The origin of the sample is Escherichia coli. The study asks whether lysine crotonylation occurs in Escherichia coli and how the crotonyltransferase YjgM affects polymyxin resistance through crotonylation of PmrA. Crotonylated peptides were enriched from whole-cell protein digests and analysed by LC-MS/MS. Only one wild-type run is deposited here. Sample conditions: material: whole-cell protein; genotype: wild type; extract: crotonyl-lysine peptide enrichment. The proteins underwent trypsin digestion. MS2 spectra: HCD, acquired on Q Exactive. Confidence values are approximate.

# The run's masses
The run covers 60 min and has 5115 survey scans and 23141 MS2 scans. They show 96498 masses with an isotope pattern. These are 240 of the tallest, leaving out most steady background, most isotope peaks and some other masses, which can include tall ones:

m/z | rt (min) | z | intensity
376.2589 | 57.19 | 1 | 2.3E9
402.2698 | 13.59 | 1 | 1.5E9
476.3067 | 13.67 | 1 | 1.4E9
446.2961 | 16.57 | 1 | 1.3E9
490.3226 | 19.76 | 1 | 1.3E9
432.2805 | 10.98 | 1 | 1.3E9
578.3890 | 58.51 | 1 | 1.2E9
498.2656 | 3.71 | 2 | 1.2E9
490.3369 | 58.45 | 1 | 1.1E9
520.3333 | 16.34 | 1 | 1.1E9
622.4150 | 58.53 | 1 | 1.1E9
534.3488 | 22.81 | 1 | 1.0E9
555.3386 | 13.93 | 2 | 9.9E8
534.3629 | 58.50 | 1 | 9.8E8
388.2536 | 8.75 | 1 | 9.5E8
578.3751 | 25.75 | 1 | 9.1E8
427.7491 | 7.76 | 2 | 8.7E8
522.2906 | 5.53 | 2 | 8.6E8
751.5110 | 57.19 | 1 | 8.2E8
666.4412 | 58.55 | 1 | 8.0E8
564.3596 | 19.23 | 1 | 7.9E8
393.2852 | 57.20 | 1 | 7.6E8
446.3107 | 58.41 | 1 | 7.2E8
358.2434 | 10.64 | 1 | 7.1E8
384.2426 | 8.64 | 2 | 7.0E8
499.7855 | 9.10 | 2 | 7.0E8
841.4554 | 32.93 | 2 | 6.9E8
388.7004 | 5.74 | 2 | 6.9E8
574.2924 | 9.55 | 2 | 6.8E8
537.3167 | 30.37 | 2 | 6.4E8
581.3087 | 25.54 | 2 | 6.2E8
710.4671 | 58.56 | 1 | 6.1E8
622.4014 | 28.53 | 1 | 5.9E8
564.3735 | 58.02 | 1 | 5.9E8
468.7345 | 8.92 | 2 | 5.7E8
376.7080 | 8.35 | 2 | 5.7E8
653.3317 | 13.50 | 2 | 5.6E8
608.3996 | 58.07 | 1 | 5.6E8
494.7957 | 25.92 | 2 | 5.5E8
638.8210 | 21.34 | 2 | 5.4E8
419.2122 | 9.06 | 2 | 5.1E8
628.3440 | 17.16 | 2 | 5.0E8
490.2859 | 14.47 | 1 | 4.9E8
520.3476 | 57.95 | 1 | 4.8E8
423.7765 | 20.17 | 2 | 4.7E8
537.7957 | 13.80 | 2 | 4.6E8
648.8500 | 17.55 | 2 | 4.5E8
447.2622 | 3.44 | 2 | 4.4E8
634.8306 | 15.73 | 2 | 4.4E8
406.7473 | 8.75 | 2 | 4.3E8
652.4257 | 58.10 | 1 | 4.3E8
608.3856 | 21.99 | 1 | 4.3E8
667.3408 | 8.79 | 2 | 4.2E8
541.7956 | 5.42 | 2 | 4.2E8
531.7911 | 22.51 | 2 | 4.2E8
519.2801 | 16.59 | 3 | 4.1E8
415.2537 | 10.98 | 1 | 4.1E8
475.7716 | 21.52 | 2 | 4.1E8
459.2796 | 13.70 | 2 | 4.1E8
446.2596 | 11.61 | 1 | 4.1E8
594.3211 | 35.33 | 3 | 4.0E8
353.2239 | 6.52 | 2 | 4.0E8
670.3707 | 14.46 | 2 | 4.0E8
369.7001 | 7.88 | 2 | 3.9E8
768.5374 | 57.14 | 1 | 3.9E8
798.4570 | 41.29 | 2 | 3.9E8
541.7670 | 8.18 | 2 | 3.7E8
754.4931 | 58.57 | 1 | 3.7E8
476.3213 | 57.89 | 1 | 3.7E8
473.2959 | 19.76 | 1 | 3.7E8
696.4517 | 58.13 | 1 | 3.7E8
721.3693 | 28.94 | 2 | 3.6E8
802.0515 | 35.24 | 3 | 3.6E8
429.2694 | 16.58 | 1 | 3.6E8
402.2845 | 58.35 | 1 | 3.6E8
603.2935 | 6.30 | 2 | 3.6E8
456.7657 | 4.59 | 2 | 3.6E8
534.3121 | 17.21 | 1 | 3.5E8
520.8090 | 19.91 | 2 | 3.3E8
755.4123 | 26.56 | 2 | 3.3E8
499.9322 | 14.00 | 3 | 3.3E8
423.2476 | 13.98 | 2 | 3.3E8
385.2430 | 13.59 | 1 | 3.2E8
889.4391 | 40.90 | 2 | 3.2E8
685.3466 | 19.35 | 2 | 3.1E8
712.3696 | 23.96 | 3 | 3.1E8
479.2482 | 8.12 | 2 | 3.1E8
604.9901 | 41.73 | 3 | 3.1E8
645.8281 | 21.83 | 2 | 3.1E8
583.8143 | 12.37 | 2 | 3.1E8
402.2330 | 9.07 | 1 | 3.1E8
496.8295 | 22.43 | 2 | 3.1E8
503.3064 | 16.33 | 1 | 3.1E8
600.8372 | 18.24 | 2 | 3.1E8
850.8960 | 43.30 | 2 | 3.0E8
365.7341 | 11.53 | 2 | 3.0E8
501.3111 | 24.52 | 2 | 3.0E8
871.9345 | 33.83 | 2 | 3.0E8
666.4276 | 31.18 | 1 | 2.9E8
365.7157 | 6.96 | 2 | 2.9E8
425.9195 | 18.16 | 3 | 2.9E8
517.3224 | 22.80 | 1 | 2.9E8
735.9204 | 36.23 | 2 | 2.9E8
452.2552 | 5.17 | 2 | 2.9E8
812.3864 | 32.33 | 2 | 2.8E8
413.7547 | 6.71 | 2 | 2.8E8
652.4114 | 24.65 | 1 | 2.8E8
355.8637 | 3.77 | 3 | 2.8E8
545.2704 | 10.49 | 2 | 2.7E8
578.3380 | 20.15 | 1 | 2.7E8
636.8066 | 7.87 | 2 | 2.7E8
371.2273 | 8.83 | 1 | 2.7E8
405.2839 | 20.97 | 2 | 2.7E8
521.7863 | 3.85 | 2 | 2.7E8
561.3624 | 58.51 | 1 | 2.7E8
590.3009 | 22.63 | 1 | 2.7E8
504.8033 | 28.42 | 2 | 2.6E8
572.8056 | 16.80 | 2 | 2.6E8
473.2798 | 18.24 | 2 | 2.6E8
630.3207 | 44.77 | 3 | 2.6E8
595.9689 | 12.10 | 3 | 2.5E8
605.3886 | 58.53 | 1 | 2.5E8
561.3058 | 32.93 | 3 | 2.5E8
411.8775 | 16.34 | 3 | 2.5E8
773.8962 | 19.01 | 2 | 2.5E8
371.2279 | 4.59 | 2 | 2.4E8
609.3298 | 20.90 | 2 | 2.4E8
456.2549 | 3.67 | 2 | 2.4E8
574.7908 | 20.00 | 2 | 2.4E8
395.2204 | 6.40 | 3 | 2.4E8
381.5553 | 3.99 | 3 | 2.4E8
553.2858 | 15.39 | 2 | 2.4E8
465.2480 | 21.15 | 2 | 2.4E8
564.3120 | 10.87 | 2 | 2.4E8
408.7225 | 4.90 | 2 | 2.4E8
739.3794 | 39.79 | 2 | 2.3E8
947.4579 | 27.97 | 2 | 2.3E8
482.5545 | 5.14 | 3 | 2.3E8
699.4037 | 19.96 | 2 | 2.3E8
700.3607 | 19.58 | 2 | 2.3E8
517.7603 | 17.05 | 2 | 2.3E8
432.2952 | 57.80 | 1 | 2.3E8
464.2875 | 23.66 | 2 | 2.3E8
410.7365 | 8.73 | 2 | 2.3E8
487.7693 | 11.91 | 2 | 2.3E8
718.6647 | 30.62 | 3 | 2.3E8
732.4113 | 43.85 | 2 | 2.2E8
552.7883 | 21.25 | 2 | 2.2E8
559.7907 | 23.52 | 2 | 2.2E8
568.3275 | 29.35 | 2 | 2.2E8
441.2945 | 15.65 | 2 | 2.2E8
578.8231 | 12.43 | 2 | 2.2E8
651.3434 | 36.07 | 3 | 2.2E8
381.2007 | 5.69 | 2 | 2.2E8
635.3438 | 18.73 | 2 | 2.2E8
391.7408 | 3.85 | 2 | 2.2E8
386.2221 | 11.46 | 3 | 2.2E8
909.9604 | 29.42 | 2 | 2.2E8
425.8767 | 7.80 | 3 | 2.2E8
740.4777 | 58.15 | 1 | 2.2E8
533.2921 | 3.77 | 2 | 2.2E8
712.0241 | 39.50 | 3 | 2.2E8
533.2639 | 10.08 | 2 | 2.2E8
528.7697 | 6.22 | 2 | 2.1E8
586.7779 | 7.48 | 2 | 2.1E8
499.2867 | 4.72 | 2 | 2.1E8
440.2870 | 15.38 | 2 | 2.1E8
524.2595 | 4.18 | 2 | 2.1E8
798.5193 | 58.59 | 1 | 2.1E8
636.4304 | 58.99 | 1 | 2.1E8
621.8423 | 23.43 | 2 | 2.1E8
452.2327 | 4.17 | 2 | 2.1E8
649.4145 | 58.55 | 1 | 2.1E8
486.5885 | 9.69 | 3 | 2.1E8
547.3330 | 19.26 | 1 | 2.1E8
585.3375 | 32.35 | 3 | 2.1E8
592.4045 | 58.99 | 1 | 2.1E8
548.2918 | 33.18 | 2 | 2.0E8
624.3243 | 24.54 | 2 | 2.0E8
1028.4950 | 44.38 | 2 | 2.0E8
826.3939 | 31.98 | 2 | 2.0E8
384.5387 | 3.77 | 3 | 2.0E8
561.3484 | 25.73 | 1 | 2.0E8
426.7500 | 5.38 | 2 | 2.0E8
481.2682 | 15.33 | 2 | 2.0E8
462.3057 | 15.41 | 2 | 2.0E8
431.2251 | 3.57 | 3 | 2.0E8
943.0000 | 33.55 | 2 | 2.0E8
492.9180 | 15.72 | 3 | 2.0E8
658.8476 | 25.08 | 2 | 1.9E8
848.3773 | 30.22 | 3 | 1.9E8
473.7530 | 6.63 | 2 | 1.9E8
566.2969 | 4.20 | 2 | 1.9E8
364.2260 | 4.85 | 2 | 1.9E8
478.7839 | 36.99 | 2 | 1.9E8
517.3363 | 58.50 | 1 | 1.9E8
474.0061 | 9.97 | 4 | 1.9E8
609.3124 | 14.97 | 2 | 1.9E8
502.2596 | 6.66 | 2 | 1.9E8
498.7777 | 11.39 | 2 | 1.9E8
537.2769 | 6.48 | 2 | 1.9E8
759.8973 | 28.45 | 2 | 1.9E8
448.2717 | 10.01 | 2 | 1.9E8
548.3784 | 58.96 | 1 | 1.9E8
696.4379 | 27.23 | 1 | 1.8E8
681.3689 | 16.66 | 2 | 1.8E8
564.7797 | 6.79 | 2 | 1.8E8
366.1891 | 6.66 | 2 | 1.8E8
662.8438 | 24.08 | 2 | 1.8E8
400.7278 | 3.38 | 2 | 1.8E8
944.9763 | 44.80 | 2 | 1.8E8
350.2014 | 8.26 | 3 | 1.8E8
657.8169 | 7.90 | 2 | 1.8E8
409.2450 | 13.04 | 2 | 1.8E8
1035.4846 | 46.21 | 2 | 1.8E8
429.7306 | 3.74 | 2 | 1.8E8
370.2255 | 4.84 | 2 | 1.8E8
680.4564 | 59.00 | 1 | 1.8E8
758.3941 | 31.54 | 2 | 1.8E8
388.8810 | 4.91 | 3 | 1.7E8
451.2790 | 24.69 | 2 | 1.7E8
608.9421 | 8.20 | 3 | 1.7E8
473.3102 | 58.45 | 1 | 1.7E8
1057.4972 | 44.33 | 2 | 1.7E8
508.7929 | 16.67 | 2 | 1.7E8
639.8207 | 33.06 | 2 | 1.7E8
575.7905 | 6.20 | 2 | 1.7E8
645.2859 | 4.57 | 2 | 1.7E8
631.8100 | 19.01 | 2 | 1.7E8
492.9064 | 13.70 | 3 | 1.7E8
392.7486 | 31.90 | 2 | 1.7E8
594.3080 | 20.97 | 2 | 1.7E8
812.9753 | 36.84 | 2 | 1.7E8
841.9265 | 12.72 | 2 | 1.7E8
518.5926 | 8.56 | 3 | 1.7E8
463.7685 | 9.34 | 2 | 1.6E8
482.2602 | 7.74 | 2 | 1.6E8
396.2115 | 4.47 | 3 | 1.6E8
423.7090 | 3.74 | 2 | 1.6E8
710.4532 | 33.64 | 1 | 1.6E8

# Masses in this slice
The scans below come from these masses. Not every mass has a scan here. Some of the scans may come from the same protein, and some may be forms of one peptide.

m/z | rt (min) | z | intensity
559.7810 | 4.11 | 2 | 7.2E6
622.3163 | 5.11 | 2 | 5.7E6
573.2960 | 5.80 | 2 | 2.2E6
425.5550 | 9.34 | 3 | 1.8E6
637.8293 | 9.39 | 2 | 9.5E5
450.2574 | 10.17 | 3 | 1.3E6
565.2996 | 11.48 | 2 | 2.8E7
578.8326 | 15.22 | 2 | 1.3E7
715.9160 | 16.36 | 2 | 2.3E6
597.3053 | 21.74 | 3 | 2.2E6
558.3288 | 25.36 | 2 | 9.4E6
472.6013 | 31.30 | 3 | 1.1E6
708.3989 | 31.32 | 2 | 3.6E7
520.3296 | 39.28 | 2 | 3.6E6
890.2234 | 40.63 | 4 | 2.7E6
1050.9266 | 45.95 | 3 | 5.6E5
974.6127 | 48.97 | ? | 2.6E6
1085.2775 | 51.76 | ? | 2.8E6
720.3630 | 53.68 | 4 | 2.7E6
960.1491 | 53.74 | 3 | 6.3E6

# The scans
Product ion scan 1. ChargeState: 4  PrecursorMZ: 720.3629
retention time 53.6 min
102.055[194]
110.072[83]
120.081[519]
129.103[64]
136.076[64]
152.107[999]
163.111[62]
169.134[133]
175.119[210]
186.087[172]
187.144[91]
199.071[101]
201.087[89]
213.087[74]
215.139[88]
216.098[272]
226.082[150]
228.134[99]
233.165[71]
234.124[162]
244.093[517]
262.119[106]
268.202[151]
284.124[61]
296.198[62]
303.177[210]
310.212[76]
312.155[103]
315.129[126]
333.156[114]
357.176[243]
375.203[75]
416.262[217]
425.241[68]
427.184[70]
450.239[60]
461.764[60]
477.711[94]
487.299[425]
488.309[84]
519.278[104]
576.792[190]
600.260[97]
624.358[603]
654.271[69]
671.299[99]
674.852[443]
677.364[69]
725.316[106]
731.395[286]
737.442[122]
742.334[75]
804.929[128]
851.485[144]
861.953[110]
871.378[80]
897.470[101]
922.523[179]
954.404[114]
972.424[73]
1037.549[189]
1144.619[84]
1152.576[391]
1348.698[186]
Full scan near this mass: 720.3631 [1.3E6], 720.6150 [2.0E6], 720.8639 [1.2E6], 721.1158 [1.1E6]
Proposed peptide: NELNEAAETLANFLK[Crotonyl]DDANIHAIQR (99%)
Identified fragments:
- 624.36: y5
- 120.08: immonium F
- 244.09: b2
- 674.85: y11 2+
- 487.30: y4
- 1152.58: y10
- 731.40: y12 2+
- 216.10: a2
- 357.18: b3
- 416.26: y3
- 303.18: y2
- 175.12: y1
- 102.06: immonium E
- 576.79: y10 2+
- 1037.55: y9
- 1348.70: y11
- 922.52: y8
- 186.09: internal AN
- 234.12: internal NF-CO
- 226.08: b2-H2O
- 851.49: y7
- 804.93: y13 2+
- 315.13: internal NEA
- 737.44: y6
- 333.16: internal ANF
- 861.95: y14 2+
- 262.12: internal NF
- 725.32: b7-NH3
- 519.28: y9 2+
- 312.16: internal K[Crotonyl]D
- 897.47: y15 2+
- 228.13: internal LN
- 671.30: b6
- 600.26: b5
- 187.14: internal TL-CO
- 201.09: internal EA
- 215.14: internal TL
- 110.07: immonium H
- 871.38: b8
- 310.21: internal LK[Crotonyl]
- 375.20: internal NFL
- 742.33: b7
- 972.42: b9
- 427.18: internal K[Crotonyl]DD
- 654.27: b6-NH3
- 425.24: internal LK[Crotonyl]D
- 461.76: y8 2+
- 450.24: y11 3+

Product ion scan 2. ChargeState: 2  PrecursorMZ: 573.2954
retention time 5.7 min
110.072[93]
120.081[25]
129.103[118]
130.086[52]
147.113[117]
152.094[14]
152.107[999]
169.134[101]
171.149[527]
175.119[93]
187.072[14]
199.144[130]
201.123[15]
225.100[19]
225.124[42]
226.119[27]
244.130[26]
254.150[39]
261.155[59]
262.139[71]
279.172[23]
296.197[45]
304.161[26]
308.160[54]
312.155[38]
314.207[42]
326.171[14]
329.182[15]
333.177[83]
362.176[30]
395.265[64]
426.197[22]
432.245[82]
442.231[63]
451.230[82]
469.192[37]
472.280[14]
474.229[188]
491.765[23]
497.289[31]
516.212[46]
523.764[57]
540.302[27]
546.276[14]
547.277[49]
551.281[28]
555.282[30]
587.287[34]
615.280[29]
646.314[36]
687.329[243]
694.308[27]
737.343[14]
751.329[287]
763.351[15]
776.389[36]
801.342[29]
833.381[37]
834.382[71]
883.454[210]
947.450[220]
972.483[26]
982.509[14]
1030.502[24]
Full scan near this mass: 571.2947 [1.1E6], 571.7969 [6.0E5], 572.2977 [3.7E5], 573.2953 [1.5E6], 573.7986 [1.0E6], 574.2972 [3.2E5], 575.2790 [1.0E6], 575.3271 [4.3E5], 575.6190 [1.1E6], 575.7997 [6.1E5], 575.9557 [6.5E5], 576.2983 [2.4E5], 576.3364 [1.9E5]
Proposed peptide: VVK[Crotonyl]GM[Oxidation]DVADK (99%)
Identified fragments:
- 171.15: a2
- 751.33: y7
- 687.33: y7-CH4SO
- 947.45: y8
- 883.45: y8-CH4SO
- 474.23: y8 2+
- 199.14: b2
- 129.10: y1-H2O
- 147.11: y1
- 333.18: y3
- 432.25: y4
- 262.14: y2
- 395.27: b3
- 442.23: y8-CH4SO 2+
- 523.76: y9 2+
- 130.09: y1-NH3
- 547.28: y5
- 516.21: internal K[Crotonyl]GM[Oxidation]D
- 694.31: y6
- 244.13: y2-H2O
- 491.77: y9-CH4SO 2+

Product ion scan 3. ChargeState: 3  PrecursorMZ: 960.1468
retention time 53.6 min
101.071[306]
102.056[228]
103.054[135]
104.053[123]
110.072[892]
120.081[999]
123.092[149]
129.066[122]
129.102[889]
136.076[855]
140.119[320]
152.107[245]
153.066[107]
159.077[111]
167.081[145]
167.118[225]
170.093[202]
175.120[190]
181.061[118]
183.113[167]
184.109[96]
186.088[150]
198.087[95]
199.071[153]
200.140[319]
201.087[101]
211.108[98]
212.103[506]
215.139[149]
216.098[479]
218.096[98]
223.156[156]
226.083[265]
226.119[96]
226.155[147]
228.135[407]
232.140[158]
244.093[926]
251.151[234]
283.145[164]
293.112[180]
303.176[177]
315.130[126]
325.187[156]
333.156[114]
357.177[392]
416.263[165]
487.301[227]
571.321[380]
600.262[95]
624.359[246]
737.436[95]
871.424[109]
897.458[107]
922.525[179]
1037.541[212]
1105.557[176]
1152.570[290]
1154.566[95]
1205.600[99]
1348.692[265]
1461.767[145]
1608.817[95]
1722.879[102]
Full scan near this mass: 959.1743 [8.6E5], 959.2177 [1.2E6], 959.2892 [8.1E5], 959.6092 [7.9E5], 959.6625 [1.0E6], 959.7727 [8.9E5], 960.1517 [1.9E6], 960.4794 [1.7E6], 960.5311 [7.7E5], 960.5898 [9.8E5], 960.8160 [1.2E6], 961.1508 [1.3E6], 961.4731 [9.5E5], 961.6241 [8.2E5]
Same neutral mass as scan 1, at another charge and at about the same time. Shared peaks include scan 1's y4, y5, y6, y8, y9, y10, y11 and y15 2+.
Proposed peptide: NELNEAAETLANFLK[Crotonyl]DDANIHAIQR (99%)
Identified fragments:
- 120.08: immonium F
- 244.09: b2
- 110.07: immonium H
- 216.10: a2
- 228.14: internal LN
- 357.18: b3
- 571.32: internal NFLK[Crotonyl]
- 200.14: internal LN-CO
- 101.07: immonium Q
- 1152.57: y10
- 226.08: b2-H2O
- 1348.69: y11
- 624.36: y5
- 251.15: internal IH
- 102.06: immonium E
- 487.30: y4
- 1037.54: y9
- 175.12: y1
- 922.53: y8
- 303.18: y2
- 416.26: y3
- 223.16: internal IH-CO
- 186.09: internal AN
- 215.14: internal TL
- 1461.77: y12
- 315.13: internal NEA
- 333.16: internal ANF
- 897.46: y15 2+
- 1722.88: y14
- 201.09: internal EA
- 600.26: b5
- 1608.82: y13
- 737.44: y6

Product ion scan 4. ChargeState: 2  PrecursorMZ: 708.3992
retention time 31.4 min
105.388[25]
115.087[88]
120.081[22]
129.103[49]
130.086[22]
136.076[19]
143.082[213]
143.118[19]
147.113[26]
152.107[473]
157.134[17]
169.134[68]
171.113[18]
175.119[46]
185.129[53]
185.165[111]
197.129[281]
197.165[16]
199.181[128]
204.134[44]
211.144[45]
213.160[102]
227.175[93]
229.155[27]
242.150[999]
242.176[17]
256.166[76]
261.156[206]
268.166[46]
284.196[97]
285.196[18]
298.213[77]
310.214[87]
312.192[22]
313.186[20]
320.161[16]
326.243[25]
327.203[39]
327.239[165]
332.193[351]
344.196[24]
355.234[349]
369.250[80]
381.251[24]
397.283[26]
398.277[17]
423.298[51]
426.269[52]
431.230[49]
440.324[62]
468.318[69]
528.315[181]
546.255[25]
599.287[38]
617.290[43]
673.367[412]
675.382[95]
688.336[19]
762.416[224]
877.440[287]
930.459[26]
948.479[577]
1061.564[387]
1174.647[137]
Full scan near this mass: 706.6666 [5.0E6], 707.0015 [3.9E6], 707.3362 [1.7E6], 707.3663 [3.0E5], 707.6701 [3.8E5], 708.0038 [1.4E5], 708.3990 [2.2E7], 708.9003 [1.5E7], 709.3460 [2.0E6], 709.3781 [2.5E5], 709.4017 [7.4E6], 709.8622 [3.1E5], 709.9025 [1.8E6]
Proposed peptide: AAVLLADSFK[Crotonyl]AGGK (99%)
Identified fragments:
- 242.15: b3
- 948.48: y9
- 1061.56: y10
- 332.19: y4
- 355.23: b4
- 877.44: y8
- 762.42: y7
- 143.08: b2
- 261.16: y3
- 528.32: y5
- 327.24: a4
- 1174.65: y11
- 199.18: internal LL-CO
- 185.17: internal VL-CO
- 213.16: internal VL
- 284.20: internal AVL
- 675.38: y6
- 227.18: internal LL
- 115.09: a2
- 298.21: internal LLA
- 468.32: b5
- 440.32: a5
- 185.13: internal LA
- 129.10: y1-H2O
- 431.23: internal SFK[Crotonyl]
- 268.17: internal K[Crotonyl]A
- 204.13: y2
- 147.11: y1
- 397.28: internal AVLL
- 546.26: internal DSFK[Crotonyl]
- 326.24: internal VLL
- 344.20: internal FK[Crotonyl]
- 130.09: y1-NH3
- 120.08: immonium F
- 143.12: internal AV-CO
- 171.11: internal AV
- 157.13: internal LA-CO

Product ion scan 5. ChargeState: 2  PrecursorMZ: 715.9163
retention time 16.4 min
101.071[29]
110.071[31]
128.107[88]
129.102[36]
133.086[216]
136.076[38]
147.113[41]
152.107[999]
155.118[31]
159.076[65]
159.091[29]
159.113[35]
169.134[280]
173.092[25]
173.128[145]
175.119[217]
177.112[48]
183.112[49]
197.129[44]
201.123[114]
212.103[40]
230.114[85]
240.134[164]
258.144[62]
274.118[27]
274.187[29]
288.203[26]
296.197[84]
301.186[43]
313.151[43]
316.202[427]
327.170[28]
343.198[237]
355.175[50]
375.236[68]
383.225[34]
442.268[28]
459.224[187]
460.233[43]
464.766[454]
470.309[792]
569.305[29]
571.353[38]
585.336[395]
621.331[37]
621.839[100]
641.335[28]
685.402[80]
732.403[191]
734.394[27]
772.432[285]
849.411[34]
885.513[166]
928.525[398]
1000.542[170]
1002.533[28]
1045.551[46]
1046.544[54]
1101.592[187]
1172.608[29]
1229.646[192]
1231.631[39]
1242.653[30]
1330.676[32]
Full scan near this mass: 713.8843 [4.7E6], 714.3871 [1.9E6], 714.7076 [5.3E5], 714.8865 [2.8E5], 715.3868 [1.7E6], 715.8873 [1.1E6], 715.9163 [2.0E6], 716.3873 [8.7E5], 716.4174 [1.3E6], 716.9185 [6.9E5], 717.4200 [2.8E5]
Proposed peptide: none found

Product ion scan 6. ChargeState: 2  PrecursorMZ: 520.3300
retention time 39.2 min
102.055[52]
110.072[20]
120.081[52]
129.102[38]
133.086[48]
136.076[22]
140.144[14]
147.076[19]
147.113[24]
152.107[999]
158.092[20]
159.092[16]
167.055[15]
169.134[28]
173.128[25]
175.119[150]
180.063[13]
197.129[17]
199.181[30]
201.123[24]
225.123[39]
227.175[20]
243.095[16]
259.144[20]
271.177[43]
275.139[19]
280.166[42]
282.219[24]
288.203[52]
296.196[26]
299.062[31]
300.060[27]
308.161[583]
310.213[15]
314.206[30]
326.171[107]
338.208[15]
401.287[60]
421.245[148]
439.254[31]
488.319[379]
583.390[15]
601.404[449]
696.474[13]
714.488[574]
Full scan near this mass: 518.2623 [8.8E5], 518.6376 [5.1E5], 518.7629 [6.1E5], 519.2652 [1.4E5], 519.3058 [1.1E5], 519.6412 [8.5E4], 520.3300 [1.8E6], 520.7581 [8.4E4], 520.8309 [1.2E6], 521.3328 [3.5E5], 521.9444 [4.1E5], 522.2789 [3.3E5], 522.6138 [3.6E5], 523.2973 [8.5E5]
Proposed peptide: EK[Crotonyl]LLSLLR (99%)
Identified fragments:
- 308.16: b2-H2O
- 714.49: y6
- 601.40: y5
- 488.32: y4
- 175.12: y1
- 421.25: b3-H2O
- 326.17: b2
- 401.29: y3
- 288.20: y2
- 102.06: a1
- 271.18: y2-NH3
- 439.25: b3
- 199.18: internal LL-CO
- 314.21: internal LLS
- 296.20: internal LLS-H2O
- 173.13: internal LS-CO
- 282.22: internal K[Crotonyl]L-CO
- 201.12: internal LS
- 158.09: y1-NH3
- 227.18: internal LL
- 310.21: internal K[Crotonyl]L
- 583.39: y5-H2O
- 696.47: y6-H2O

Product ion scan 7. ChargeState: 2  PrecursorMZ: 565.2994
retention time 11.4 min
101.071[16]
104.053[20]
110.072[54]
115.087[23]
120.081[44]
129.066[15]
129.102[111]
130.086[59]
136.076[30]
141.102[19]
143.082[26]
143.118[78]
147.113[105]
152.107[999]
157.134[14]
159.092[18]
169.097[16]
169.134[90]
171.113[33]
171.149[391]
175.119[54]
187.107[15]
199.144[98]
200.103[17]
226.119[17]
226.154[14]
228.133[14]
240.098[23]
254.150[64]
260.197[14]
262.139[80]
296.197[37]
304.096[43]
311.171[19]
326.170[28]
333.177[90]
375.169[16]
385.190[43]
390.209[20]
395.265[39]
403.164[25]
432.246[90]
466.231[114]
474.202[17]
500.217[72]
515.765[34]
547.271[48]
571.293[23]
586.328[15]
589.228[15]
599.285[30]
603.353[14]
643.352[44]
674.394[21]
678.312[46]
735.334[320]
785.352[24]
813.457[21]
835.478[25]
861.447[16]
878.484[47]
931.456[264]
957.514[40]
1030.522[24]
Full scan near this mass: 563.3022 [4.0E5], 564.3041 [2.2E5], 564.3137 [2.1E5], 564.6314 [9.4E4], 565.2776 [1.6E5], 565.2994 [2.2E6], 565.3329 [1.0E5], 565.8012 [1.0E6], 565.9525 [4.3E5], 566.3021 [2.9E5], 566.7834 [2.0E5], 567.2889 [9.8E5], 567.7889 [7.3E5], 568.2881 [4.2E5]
Against scan 2, this peptide measures about 15.99 Da lighter. The peaks in common include scan 2's b2, b3, y1, y2, y3, y4 and y5. Moved by the same mass, divided by the ion's charge: that scan's y6 to 678.31, y7 to 735.33, y8 to 931.46, y8 2+ to 466.23, y9 2+ to 515.77.
Proposed peptide: VVK[Crotonyl]GMDVADK (99%)
Identified fragments:
- 171.15: a2
- 735.33: y7
- 931.46: y8
- 466.23: y8 2+
- 129.10: y1-H2O
- 147.11: y1
- 199.14: b2
- 432.25: y4
- 333.18: y3
- 262.14: y2
- 143.12: internal VA-CO
- 500.22: internal K[Crotonyl]GMD
- 254.15: internal K[Crotonyl]G
- 130.09: y1-NH3
- 547.27: y5
- 678.31: y6
- 304.10: internal GMD
- 385.19: internal K[Crotonyl]GM
- 395.27: b3
- 296.20: internal VK[Crotonyl]
- 515.77: y9 2+
- 171.11: internal VA
- 403.16: internal GMDV
- 1030.52: y9
- 390.21: b7-H2O 2+
- 104.05: immonium M
- 226.15: internal K[Crotonyl]G-CO

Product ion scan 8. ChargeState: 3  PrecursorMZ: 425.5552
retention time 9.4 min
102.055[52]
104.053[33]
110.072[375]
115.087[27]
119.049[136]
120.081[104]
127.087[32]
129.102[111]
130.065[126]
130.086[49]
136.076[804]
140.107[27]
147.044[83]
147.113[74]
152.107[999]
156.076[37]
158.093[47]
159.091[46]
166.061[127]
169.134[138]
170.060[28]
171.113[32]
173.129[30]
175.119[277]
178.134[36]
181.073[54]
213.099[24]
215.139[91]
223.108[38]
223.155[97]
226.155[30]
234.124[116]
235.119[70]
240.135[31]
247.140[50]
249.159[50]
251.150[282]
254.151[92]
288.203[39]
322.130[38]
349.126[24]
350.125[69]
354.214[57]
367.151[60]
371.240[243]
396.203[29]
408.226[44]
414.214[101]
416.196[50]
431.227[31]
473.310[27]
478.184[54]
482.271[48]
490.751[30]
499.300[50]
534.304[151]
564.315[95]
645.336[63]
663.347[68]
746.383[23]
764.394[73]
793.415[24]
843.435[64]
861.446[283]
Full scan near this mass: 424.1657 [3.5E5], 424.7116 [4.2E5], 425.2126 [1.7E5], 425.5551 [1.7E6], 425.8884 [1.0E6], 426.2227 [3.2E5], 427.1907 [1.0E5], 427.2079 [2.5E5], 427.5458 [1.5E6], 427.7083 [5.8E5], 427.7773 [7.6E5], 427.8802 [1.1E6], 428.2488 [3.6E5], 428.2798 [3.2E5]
Proposed peptide: YLHPTEYK[Crotonyl]R (99%)
Identified fragments:
- 136.08: immonium Y
- 110.07: immonium H
- 861.45: y6
- 251.15: internal LH
- 175.12: y1
- 371.24: y2
- 534.30: y3
- 414.21: b3
- 223.16: internal LH-CO
- 764.39: y5
- 235.12: internal HP
- 663.35: y4
- 843.44: y6-H2O
- 645.34: y4-H2O
- 354.21: y2-NH3
- 102.06: immonium E
- 249.16: a2
- 158.09: y1-NH3
- 431.23: y6 2+
- 490.75: y7-H2O 2+
- 396.20: b3-H2O
- 746.38: y5-H2O

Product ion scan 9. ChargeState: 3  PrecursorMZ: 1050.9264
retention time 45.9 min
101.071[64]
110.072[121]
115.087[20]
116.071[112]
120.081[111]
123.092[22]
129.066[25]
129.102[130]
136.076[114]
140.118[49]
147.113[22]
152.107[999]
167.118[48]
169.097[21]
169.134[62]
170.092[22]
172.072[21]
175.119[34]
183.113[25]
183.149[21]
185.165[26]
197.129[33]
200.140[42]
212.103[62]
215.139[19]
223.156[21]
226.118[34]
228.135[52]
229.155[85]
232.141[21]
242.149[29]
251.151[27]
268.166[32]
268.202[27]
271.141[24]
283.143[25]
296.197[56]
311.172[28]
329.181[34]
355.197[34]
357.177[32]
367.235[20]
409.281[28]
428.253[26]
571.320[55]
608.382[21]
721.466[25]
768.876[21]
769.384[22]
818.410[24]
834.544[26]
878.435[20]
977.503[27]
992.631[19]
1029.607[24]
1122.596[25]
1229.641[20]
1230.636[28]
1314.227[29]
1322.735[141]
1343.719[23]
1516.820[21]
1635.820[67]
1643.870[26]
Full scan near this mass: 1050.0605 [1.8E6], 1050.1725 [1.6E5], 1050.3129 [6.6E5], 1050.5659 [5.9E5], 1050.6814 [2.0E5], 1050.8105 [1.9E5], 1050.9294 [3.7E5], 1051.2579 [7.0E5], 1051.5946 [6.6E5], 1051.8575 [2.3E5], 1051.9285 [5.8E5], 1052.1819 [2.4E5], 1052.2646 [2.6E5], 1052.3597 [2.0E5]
Proposed peptide: ISQVPTHDVGPYQNVPSKPVVILSAK[Crotonyl]VLP (85%); or ISQVPTHDVGPYQNVPSK[Crotonyl]PVVILSAKVLP (5%)
Positional isomers that this scan does not fully resolve.
Identified fragments (best match):
- 110.07: immonium H
- 136.08: immonium Y
- 116.07: y1
- 229.16: y2
- 1635.82: b15
- 101.07: immonium Q
- 296.20: internal PVV
- 329.18: b3
- 355.20: internal SAK[Crotonyl]
- 1314.23: b25 2+
- 409.28: internal K[Crotonyl]VL
- 311.17: b3-H2O
- 977.50: b9
- 428.25: b4
- 183.11: b2-H2O
- 818.41: b15 2+
- 769.38: b14 2+ isotope
- 768.88: b14 2+
- 878.44: b8
- 367.24: internal AK[Crotonyl]V

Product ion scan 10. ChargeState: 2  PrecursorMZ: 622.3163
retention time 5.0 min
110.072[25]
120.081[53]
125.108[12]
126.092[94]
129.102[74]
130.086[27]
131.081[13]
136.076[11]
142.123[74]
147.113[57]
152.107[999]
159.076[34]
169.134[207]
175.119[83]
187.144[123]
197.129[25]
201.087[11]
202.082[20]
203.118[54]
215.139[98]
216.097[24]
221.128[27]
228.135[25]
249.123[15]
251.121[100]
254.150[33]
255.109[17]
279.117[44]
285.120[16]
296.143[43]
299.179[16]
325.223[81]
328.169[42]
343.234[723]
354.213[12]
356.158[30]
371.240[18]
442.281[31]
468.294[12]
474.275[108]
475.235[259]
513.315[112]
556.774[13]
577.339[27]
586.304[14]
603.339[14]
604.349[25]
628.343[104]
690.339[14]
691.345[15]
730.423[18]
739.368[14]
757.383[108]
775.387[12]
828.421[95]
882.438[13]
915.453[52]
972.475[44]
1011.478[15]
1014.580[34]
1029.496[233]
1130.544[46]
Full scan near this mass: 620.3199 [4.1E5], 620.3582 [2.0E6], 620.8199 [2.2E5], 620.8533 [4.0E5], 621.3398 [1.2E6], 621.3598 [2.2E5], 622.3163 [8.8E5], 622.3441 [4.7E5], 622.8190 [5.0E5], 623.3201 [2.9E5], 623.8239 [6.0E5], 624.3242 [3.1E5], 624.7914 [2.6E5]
Proposed peptide: LTGGSAEDAAK[Crotonyl]R (99%)
Identified fragments:
- 1029.50: y10
- 187.14: a2
- 513.32: y4
- 757.38: y6
- 628.34: y5
- 215.14: b2
- 828.42: y7
- 175.12: y1
- 915.45: y8
- 1130.54: y11
- 972.48: y9
- 254.15: b3-H2O
- 442.28: y3
- 197.13: b2-H2O
- 216.10: internal TGG
- 202.08: internal GGS
- 371.24: y2
- 1011.48: y10-H2O
- 739.37: y6-H2O
- 556.77: y11-H2O 2+
- 354.21: y2-NH3

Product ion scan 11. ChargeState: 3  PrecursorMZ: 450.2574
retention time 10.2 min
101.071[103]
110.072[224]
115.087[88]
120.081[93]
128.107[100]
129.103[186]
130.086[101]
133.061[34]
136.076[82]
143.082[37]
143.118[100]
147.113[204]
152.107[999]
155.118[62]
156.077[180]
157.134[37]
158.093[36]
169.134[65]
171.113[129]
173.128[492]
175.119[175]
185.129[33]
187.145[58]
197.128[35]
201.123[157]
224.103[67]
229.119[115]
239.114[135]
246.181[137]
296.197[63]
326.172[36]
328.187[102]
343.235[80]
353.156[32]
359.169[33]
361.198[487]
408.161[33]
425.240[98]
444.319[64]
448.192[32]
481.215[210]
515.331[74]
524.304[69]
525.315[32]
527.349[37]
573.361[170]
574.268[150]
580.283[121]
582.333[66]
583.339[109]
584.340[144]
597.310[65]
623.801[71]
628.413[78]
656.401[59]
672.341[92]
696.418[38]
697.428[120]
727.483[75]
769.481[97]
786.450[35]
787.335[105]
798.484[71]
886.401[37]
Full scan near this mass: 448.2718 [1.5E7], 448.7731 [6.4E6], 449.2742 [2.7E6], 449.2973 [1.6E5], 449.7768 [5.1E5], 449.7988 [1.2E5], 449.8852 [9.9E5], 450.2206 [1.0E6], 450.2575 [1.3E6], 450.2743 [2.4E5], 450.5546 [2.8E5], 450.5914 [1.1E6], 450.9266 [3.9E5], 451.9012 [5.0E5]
Proposed peptide: THNAGVK[Crotonyl]EVVVK (99%)
Identified fragments:
- 173.13: y3 2+
- 110.07: immonium H
- 481.22: b5
- 147.11: y1
- 129.10: y1-H2O
- 573.36: y5
- 246.18: y2
- 239.11: b2
- 580.28: b6
- 328.19: internal EVV
- 130.09: y1-NH3
- 425.24: internal VK[Crotonyl]E
- 769.48: y6
- 524.30: internal VK[Crotonyl]EV
- 444.32: y4
- 353.16: b3

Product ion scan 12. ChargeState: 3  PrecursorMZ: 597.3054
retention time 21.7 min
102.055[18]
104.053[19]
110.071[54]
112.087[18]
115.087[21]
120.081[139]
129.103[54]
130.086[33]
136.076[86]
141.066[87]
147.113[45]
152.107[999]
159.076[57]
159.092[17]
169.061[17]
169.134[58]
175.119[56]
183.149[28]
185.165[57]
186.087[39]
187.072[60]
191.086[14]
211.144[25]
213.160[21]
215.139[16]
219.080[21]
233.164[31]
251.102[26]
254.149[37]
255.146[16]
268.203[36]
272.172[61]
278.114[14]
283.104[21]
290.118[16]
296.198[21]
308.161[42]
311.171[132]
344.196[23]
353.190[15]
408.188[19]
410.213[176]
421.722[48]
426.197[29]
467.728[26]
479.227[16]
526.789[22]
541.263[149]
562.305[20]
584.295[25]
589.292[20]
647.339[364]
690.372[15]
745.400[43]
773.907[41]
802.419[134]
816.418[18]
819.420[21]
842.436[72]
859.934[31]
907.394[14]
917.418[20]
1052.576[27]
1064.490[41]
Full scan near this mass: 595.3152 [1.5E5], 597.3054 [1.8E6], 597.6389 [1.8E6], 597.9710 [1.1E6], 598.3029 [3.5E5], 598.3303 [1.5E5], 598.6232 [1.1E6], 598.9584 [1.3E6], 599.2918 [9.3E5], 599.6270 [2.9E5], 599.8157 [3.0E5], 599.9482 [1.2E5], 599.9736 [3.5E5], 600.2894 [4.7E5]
Proposed peptide: AN[Deamidated]GGK[Crotonyl]VIFDNNYRPR (90%)
Identified fragments:
- 647.34: y10 2+
- 410.21: y6 2+
- 541.26: y8 2+
- 120.08: immonium F
- 802.42: y13 2+
- 311.17: internal GGK[Crotonyl]
- 136.08: immonium Y
- 272.17: y2
- 187.07: b2
- 185.17: internal VI-CO
- 159.08: a2
- 175.12: y1
- 745.40: y11 2+
- 773.91: y12 2+
- 1064.49: y8-NH3
- 254.15: internal GK[Crotonyl]
- 268.20: internal K[Crotonyl]V-CO
- 859.93: y14 2+
- 426.20: internal N[Deamidated]GGK[Crotonyl]
- 467.73: y7 2+
- 296.20: internal K[Crotonyl]V
- 283.10: b4-H2O
- 213.16: internal VI
- 819.42: y6
- 917.42: y7-NH3
- 589.29: y9-NH3 2+
- 112.09: immonium R-NH3
- 169.06: b2-H2O
- 255.15: y2-NH3
- 479.23: b5-H2O
- 353.19: y5 2+
- 278.11: internal NY

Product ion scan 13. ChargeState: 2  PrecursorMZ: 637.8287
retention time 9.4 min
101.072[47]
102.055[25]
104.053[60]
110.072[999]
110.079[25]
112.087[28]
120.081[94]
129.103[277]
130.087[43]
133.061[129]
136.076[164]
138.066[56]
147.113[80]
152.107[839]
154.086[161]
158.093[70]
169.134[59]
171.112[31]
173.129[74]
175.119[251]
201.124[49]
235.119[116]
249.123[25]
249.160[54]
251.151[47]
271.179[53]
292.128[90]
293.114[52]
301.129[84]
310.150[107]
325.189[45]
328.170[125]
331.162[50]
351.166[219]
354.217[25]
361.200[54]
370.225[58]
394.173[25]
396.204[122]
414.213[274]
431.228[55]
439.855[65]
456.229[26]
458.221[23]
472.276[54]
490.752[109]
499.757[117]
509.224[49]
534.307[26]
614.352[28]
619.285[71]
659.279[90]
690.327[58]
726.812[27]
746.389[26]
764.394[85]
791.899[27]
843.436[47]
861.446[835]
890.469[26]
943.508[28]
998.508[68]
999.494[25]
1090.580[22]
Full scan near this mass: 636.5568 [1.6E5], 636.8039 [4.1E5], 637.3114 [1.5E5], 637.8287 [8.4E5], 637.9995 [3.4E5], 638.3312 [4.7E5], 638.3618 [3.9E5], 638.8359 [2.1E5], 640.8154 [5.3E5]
The same neutral mass as scan 8, at another charge and at about the same time. Recurring here: that scan's b3, y1, y3, y5, y6 and y6 2+.
Proposed peptide: YLHPTEYK[Crotonyl]R (98%)
Identified fragments:
- 110.07: immonium H
- 861.45: y6
- 414.21: b3
- 175.12: y1
- 136.08: immonium Y
- 396.20: b3-H2O
- 499.76: y7 2+
- 235.12: internal HP
- 490.75: y7-H2O 2+
- 764.39: y5
- 158.09: y1-NH3
- 998.51: y7
- 431.23: y6 2+
- 249.16: a2
- 293.11: internal EY
- 251.15: internal LH
- 843.44: y6-H2O
- 112.09: immonium R-NH3
- 746.39: y5-H2O
- 534.31: y3
- 354.22: y2-NH3
- 102.06: immonium E

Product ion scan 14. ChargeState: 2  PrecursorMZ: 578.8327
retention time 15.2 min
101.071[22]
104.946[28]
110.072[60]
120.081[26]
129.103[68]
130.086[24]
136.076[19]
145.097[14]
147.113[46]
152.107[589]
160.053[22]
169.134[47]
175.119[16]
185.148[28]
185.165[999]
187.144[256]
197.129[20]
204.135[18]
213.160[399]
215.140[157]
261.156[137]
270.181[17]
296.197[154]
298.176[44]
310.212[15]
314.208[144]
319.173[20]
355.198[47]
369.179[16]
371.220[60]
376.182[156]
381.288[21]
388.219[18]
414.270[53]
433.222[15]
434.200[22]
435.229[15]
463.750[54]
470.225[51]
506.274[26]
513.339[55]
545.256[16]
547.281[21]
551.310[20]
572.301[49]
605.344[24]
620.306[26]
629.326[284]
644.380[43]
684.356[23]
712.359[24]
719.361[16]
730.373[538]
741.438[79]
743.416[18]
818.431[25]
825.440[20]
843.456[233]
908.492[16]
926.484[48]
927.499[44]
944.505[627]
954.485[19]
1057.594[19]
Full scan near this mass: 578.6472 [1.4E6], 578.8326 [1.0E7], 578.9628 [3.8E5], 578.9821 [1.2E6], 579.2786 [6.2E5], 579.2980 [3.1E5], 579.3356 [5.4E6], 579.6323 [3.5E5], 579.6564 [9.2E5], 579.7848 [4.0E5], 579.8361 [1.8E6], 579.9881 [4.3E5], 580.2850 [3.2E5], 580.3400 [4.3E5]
Proposed peptide: VITLTGK[Crotonyl]DGGK (99%)
Identified fragments:
- 185.17: a2
- 944.51: y9
- 730.37: y7
- 213.16: b2
- 629.33: y6
- 187.14: internal IT-CO
- 843.46: y8
- 215.14: internal IT
- 376.18: y4
- 296.20: b3-H2O
- 314.21: b3
- 261.16: y3
- 129.10: y1-H2O
- 463.75: y9-H2O 2+
- 470.23: internal TGK[Crotonyl]D
- 572.30: y5
- 355.20: internal TGK[Crotonyl]
- 147.11: y1
- 712.36: y7-H2O
- 130.09: y1-NH3
- 825.44: y8-H2O
- 197.13: internal IT-H2O
- 1057.59: y10
- 204.14: y2
- 369.18: internal GK[Crotonyl]D

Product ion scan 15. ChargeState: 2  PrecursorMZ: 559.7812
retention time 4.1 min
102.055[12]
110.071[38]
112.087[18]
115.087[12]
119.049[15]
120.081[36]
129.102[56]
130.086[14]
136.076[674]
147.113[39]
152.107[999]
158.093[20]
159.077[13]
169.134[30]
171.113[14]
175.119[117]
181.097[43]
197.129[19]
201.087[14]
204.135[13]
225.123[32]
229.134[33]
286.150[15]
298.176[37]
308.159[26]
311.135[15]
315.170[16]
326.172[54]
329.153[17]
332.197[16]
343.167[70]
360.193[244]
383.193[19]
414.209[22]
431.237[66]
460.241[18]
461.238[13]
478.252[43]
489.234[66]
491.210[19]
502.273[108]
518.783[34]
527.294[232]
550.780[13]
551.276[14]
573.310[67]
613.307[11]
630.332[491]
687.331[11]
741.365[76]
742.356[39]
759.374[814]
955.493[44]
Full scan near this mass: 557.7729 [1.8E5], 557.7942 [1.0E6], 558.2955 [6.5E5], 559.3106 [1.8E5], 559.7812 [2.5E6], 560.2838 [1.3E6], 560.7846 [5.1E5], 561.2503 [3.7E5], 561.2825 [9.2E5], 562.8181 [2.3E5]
Proposed peptide: YK[Crotonyl]EGAAAGGAR (99%)
Identified fragments:
- 759.37: b7
- 136.08: immonium Y
- 630.33: y8
- 360.19: b2
- 175.12: y1
- 502.27: y6
- 343.17: b2-NH3
- 573.31: y7
- 431.24: y5
- 489.23: b3
- 326.17: internal K[Crotonyl]E
- 955.49: y10
- 478.25: y10 2+
- 298.18: internal K[Crotonyl]E-CO
- 308.16: internal K[Crotonyl]E-H2O
- 414.21: y5-NH3
- 158.09: y1-NH3
- 383.19: internal K[Crotonyl]EG
- 112.09: immonium R-NH3
- 332.20: a2
- 286.15: y3-NH3
- 461.24: a3
- 550.78: parent-H2O 2+
- 102.06: immonium E
- 613.31: y8-NH3

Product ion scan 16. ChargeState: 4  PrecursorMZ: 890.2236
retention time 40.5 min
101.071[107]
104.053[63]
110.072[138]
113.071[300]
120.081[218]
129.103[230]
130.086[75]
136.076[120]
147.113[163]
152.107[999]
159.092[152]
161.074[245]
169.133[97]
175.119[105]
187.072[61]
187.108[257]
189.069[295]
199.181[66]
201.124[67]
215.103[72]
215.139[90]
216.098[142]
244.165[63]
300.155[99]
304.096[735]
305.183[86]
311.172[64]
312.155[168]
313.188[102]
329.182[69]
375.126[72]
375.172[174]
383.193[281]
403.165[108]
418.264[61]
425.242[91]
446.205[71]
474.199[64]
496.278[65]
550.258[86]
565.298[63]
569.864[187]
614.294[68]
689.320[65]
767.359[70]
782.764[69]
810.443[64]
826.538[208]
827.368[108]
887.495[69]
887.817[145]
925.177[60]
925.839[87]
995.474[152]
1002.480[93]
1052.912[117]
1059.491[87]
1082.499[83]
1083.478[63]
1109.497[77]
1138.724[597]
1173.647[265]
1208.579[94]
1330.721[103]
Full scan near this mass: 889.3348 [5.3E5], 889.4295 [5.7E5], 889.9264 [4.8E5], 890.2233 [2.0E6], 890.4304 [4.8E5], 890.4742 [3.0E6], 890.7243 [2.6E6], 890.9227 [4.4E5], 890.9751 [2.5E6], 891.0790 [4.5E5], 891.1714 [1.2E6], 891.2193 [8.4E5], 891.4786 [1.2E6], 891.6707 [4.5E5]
Proposed peptide: GMDVADK[Crotonyl]ISQVPTHDVGPYQNVPSKPVVILSAK (90%)
Identified fragments:
- 304.10: b3
- 1138.72: y11
- 189.07: b2
- 383.19: internal ADK[Crotonyl]
- 1173.65: y22 2+
- 161.07: a2
- 129.10: y1-H2O
- 826.54: y8
- 569.86: y11 2+
- 375.17: a4
- 147.11: y1
- 110.07: immonium H
- 136.08: immonium Y
- 403.17: b4
- 101.07: immonium Q
- 1330.72: y25 2+
- 313.19: internal PSK
- 425.24: internal DK[Crotonyl]I
- 550.26: internal PTHDV
- 305.18: y3
- 130.09: y1-NH3
- 446.21: a5
- 329.18: internal ISQ
- 782.76: y22 3+
- 887.50: y25 3+
- 201.12: y2-NH3
- 496.28: internal ADK[Crotonyl]I
- 311.17: internal NVP
- 474.20: b5
- 104.05: immonium M
- 418.26: y4
- 925.18: y26 3+

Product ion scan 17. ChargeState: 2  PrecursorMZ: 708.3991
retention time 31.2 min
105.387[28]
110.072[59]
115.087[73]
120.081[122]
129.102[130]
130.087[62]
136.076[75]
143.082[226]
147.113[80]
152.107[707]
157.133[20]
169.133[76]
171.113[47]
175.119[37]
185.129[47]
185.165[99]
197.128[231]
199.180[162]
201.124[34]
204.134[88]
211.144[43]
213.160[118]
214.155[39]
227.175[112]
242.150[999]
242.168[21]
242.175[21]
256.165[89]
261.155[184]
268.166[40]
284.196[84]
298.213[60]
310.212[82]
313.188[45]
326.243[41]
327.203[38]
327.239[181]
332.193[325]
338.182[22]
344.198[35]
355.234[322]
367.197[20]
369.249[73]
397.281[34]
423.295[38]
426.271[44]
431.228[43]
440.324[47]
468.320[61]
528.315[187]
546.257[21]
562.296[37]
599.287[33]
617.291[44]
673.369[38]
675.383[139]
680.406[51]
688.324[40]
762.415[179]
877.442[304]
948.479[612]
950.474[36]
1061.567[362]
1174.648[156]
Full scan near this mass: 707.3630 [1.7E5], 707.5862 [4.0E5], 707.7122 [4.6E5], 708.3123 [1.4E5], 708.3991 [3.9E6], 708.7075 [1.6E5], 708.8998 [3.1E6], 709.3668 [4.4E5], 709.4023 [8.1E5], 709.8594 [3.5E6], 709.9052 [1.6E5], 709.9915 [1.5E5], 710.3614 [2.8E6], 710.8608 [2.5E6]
The same precursor as scan 4 and at about the same time. Recurring here: scan 4's y4, y5, y6, y7, y8, y9, y10 and y11.
Proposed peptide: AAVLLADSFK[Crotonyl]AGGK (99%)
Identified fragments:
- 242.15: b3
- 948.48: y9
- 1061.57: y10
- 332.19: y4
- 355.23: b4
- 877.44: y8
- 143.08: b2
- 528.32: y5
- 261.16: y3
- 327.24: a4
- 762.42: y7
- 199.18: internal LL-CO
- 1174.65: y11
- 675.38: y6
- 129.10: y1-H2O
- 120.08: immonium F
- 213.16: internal VL
- 227.18: internal LL
- 185.17: internal VL-CO
- 204.13: y2
- 284.20: internal AVL
- 147.11: y1
- 115.09: a2
- 130.09: y1-NH3
- 468.32: b5
- 298.21: internal LLA
- 185.13: internal LA
- 440.32: a5
- 171.11: internal AV
- 431.23: internal SFK[Crotonyl]
- 326.24: internal VLL
- 268.17: internal K[Crotonyl]A
- 214.16: a3
- 344.20: internal FK[Crotonyl]
- 397.28: internal AVLL
- 546.26: internal DSFK[Crotonyl]
- 157.13: internal LA-CO

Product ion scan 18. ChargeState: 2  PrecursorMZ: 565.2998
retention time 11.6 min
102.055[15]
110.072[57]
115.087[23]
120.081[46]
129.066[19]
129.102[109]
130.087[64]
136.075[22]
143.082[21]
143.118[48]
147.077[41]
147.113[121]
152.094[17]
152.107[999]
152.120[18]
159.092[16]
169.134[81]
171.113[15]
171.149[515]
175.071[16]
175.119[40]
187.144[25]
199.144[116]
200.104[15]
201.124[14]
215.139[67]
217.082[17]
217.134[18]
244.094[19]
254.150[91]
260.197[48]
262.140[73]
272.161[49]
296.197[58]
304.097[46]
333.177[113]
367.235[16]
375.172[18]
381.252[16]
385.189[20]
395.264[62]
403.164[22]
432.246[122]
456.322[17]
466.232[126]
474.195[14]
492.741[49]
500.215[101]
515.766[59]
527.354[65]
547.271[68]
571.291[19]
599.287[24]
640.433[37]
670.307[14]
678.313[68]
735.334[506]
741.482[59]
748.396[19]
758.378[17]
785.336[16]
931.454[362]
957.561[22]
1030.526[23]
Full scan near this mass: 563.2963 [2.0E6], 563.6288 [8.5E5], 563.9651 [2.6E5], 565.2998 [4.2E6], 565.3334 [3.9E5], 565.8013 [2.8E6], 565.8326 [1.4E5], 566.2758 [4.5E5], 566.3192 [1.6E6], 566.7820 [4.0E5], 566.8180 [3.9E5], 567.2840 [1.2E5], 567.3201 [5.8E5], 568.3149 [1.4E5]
Same precursor as scan 7 and at about the same time. The peaks in common include that scan's y4, y5, y6, y7, y8, y8 2+, y9 and y9 2+.
Proposed peptide: VVK[Crotonyl]GMDVADK (99%)
Identified fragments:
- 171.15: a2
- 735.33: y7
- 931.45: y8
- 466.23: y8 2+
- 432.25: y4
- 147.11: y1
- 199.14: b2
- 333.18: y3
- 129.10: y1-H2O
- 500.22: internal K[Crotonyl]GMD
- 254.15: internal K[Crotonyl]G
- 262.14: y2
- 547.27: y5
- 678.31: y6
- 130.09: y1-NH3
- 395.26: b3
- 515.77: y9 2+
- 296.20: internal VK[Crotonyl]
- 143.12: internal VA-CO
- 304.10: internal GMD
- 1030.53: y9
- 403.16: internal GMDV
- 385.19: internal K[Crotonyl]GM
- 171.11: internal VA

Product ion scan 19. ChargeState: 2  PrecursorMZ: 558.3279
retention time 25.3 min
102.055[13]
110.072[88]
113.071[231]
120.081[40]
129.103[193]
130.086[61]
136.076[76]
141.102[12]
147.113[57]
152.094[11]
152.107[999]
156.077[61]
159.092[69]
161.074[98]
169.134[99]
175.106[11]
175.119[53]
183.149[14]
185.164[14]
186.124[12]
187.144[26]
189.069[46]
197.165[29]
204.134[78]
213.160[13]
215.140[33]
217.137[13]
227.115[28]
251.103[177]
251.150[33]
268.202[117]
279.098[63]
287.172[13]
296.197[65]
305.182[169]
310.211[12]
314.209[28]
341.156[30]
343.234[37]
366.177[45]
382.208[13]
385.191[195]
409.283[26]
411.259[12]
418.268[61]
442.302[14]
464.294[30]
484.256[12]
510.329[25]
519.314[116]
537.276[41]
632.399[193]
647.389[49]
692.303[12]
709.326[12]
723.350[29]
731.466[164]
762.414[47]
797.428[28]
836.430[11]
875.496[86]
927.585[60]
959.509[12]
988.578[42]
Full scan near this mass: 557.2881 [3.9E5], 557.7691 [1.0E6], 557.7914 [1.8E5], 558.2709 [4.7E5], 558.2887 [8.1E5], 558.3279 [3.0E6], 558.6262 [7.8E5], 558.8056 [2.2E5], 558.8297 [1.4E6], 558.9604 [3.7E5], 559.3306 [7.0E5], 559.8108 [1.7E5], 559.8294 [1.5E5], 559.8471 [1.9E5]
Proposed peptide: GMK[Crotonyl]VITLTGK (99%)
Identified fragments:
- 385.19: b3
- 632.40: y6
- 129.10: y1-H2O
- 305.18: y3
- 731.47: y7
- 519.31: y5
- 161.07: a2
- 204.13: y2
- 296.20: internal VIT-H2O
- 418.27: y4
- 130.09: y1-NH3
- 927.59: y8
- 147.11: y1
- 189.07: b2
- 464.29: y8 2+
- 314.21: internal VIT
- 409.28: internal K[Crotonyl]VI
- 510.33: internal K[Crotonyl]VIT
- 287.17: y3-H2O
- 186.12: y2-H2O
- 484.26: b4

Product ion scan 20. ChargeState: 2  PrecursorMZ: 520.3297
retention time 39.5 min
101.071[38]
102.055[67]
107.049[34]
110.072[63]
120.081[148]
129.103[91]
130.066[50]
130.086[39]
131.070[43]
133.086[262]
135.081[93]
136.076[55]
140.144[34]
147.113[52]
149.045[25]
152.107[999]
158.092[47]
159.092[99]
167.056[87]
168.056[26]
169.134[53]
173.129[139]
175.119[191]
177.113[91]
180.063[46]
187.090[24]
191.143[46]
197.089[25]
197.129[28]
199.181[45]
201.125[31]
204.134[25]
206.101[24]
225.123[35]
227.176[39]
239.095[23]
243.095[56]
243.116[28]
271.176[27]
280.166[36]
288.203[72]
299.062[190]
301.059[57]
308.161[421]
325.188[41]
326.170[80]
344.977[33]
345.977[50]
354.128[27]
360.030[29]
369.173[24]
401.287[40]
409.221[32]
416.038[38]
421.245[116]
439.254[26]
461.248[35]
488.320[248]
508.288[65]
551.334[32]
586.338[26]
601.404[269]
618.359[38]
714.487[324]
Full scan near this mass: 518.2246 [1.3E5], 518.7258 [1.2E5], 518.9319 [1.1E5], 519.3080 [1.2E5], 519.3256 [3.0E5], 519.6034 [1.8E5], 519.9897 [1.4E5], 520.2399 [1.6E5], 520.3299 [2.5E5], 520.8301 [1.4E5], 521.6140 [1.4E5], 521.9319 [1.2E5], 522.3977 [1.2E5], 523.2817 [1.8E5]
Same precursor as scan 6 and at about the same time. Recurring here: that scan's b2, b3, y1, y2, y3, y4, y5 and y6.
Proposed peptide: EK[Crotonyl]LLSLLR (99%)
Identified fragments:
- 308.16: b2-H2O
- 714.49: y6
- 601.40: y5
- 488.32: y4
- 175.12: y1
- 421.25: b3-H2O
- 326.17: b2
- 288.20: y2
- 102.06: a1
- 158.09: y1-NH3
- 401.29: y3
- 271.18: y2-NH3
- 439.25: b3

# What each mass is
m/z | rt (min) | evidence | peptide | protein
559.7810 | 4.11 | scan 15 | YK[Crotonyl]EGAAAGGAR | relA
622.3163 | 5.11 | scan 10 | LTGGSAEDAAK[Crotonyl]R | kdgK
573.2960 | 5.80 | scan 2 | VVK[Crotonyl]GM[Oxidation]DVADK | ppiA
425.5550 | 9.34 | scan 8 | YLHPTEYK[Crotonyl]R | relA
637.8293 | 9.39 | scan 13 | YLHPTEYK[Crotonyl]R | relA
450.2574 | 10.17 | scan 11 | THNAGVK[Crotonyl]EVVVK | kdgK
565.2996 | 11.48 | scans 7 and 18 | VVK[Crotonyl]GMDVADK | ppiA
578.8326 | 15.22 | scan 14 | VITLTGK[Crotonyl]DGGK | gmhA
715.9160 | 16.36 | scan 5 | no label | -
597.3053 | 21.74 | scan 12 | AN[Deamidated]GGK[Crotonyl]VIFDNNYRPR | kdgK
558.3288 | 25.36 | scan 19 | GMK[Crotonyl]VITLTGK | gmhA
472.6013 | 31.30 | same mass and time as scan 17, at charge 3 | AAVLLADSFK[Crotonyl]AGGK | gmhA
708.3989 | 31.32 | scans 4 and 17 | AAVLLADSFK[Crotonyl]AGGK | gmhA
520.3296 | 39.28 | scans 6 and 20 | EK[Crotonyl]LLSLLR | kdgK
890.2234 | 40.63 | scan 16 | GMDVADK[Crotonyl]ISQVPTHDVGPYQNVPSKPVVILSAK | ppiA
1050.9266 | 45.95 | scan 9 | ISQVPTHDVGPYQNVPSKPVVILSAK[Crotonyl]VLP (site uncertain) | ppiA
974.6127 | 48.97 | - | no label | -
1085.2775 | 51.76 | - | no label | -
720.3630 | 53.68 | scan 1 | NELNEAAETLANFLK[Crotonyl]DDANIHAIQR | gmhA
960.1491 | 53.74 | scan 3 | NELNEAAETLANFLK[Crotonyl]DDANIHAIQR | gmhA

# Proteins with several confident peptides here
- Scans 1, 3, 4, 14, 17 and 19: 4 peptides of Phosphoheptose isomerase (gmhA, P63225). These scans cover residues 8-46 and 138-151 of its 192 residues.
- Scans 2, 7, 9, 16 and 18: 3 peptides of Peptidyl-prolyl cis-trans isomerase A (ppiA, P0AFL5). These scans cover residues 152-190 of its 190 residues.
- Scans 6, 10, 11, 12 and 20: 4 peptides of 2-dehydro-3-deoxygluconokinase (kdgK, P37647). These scans cover residues 147-154, 158-172, 217-228 and 275-286 of its 309 residues.
- Scans 8, 13 and 15: 2 peptides of GTP pyrophosphokinase (relA, P0AG22). These scans cover residues 205-213 and 357-367 of its 744 residues.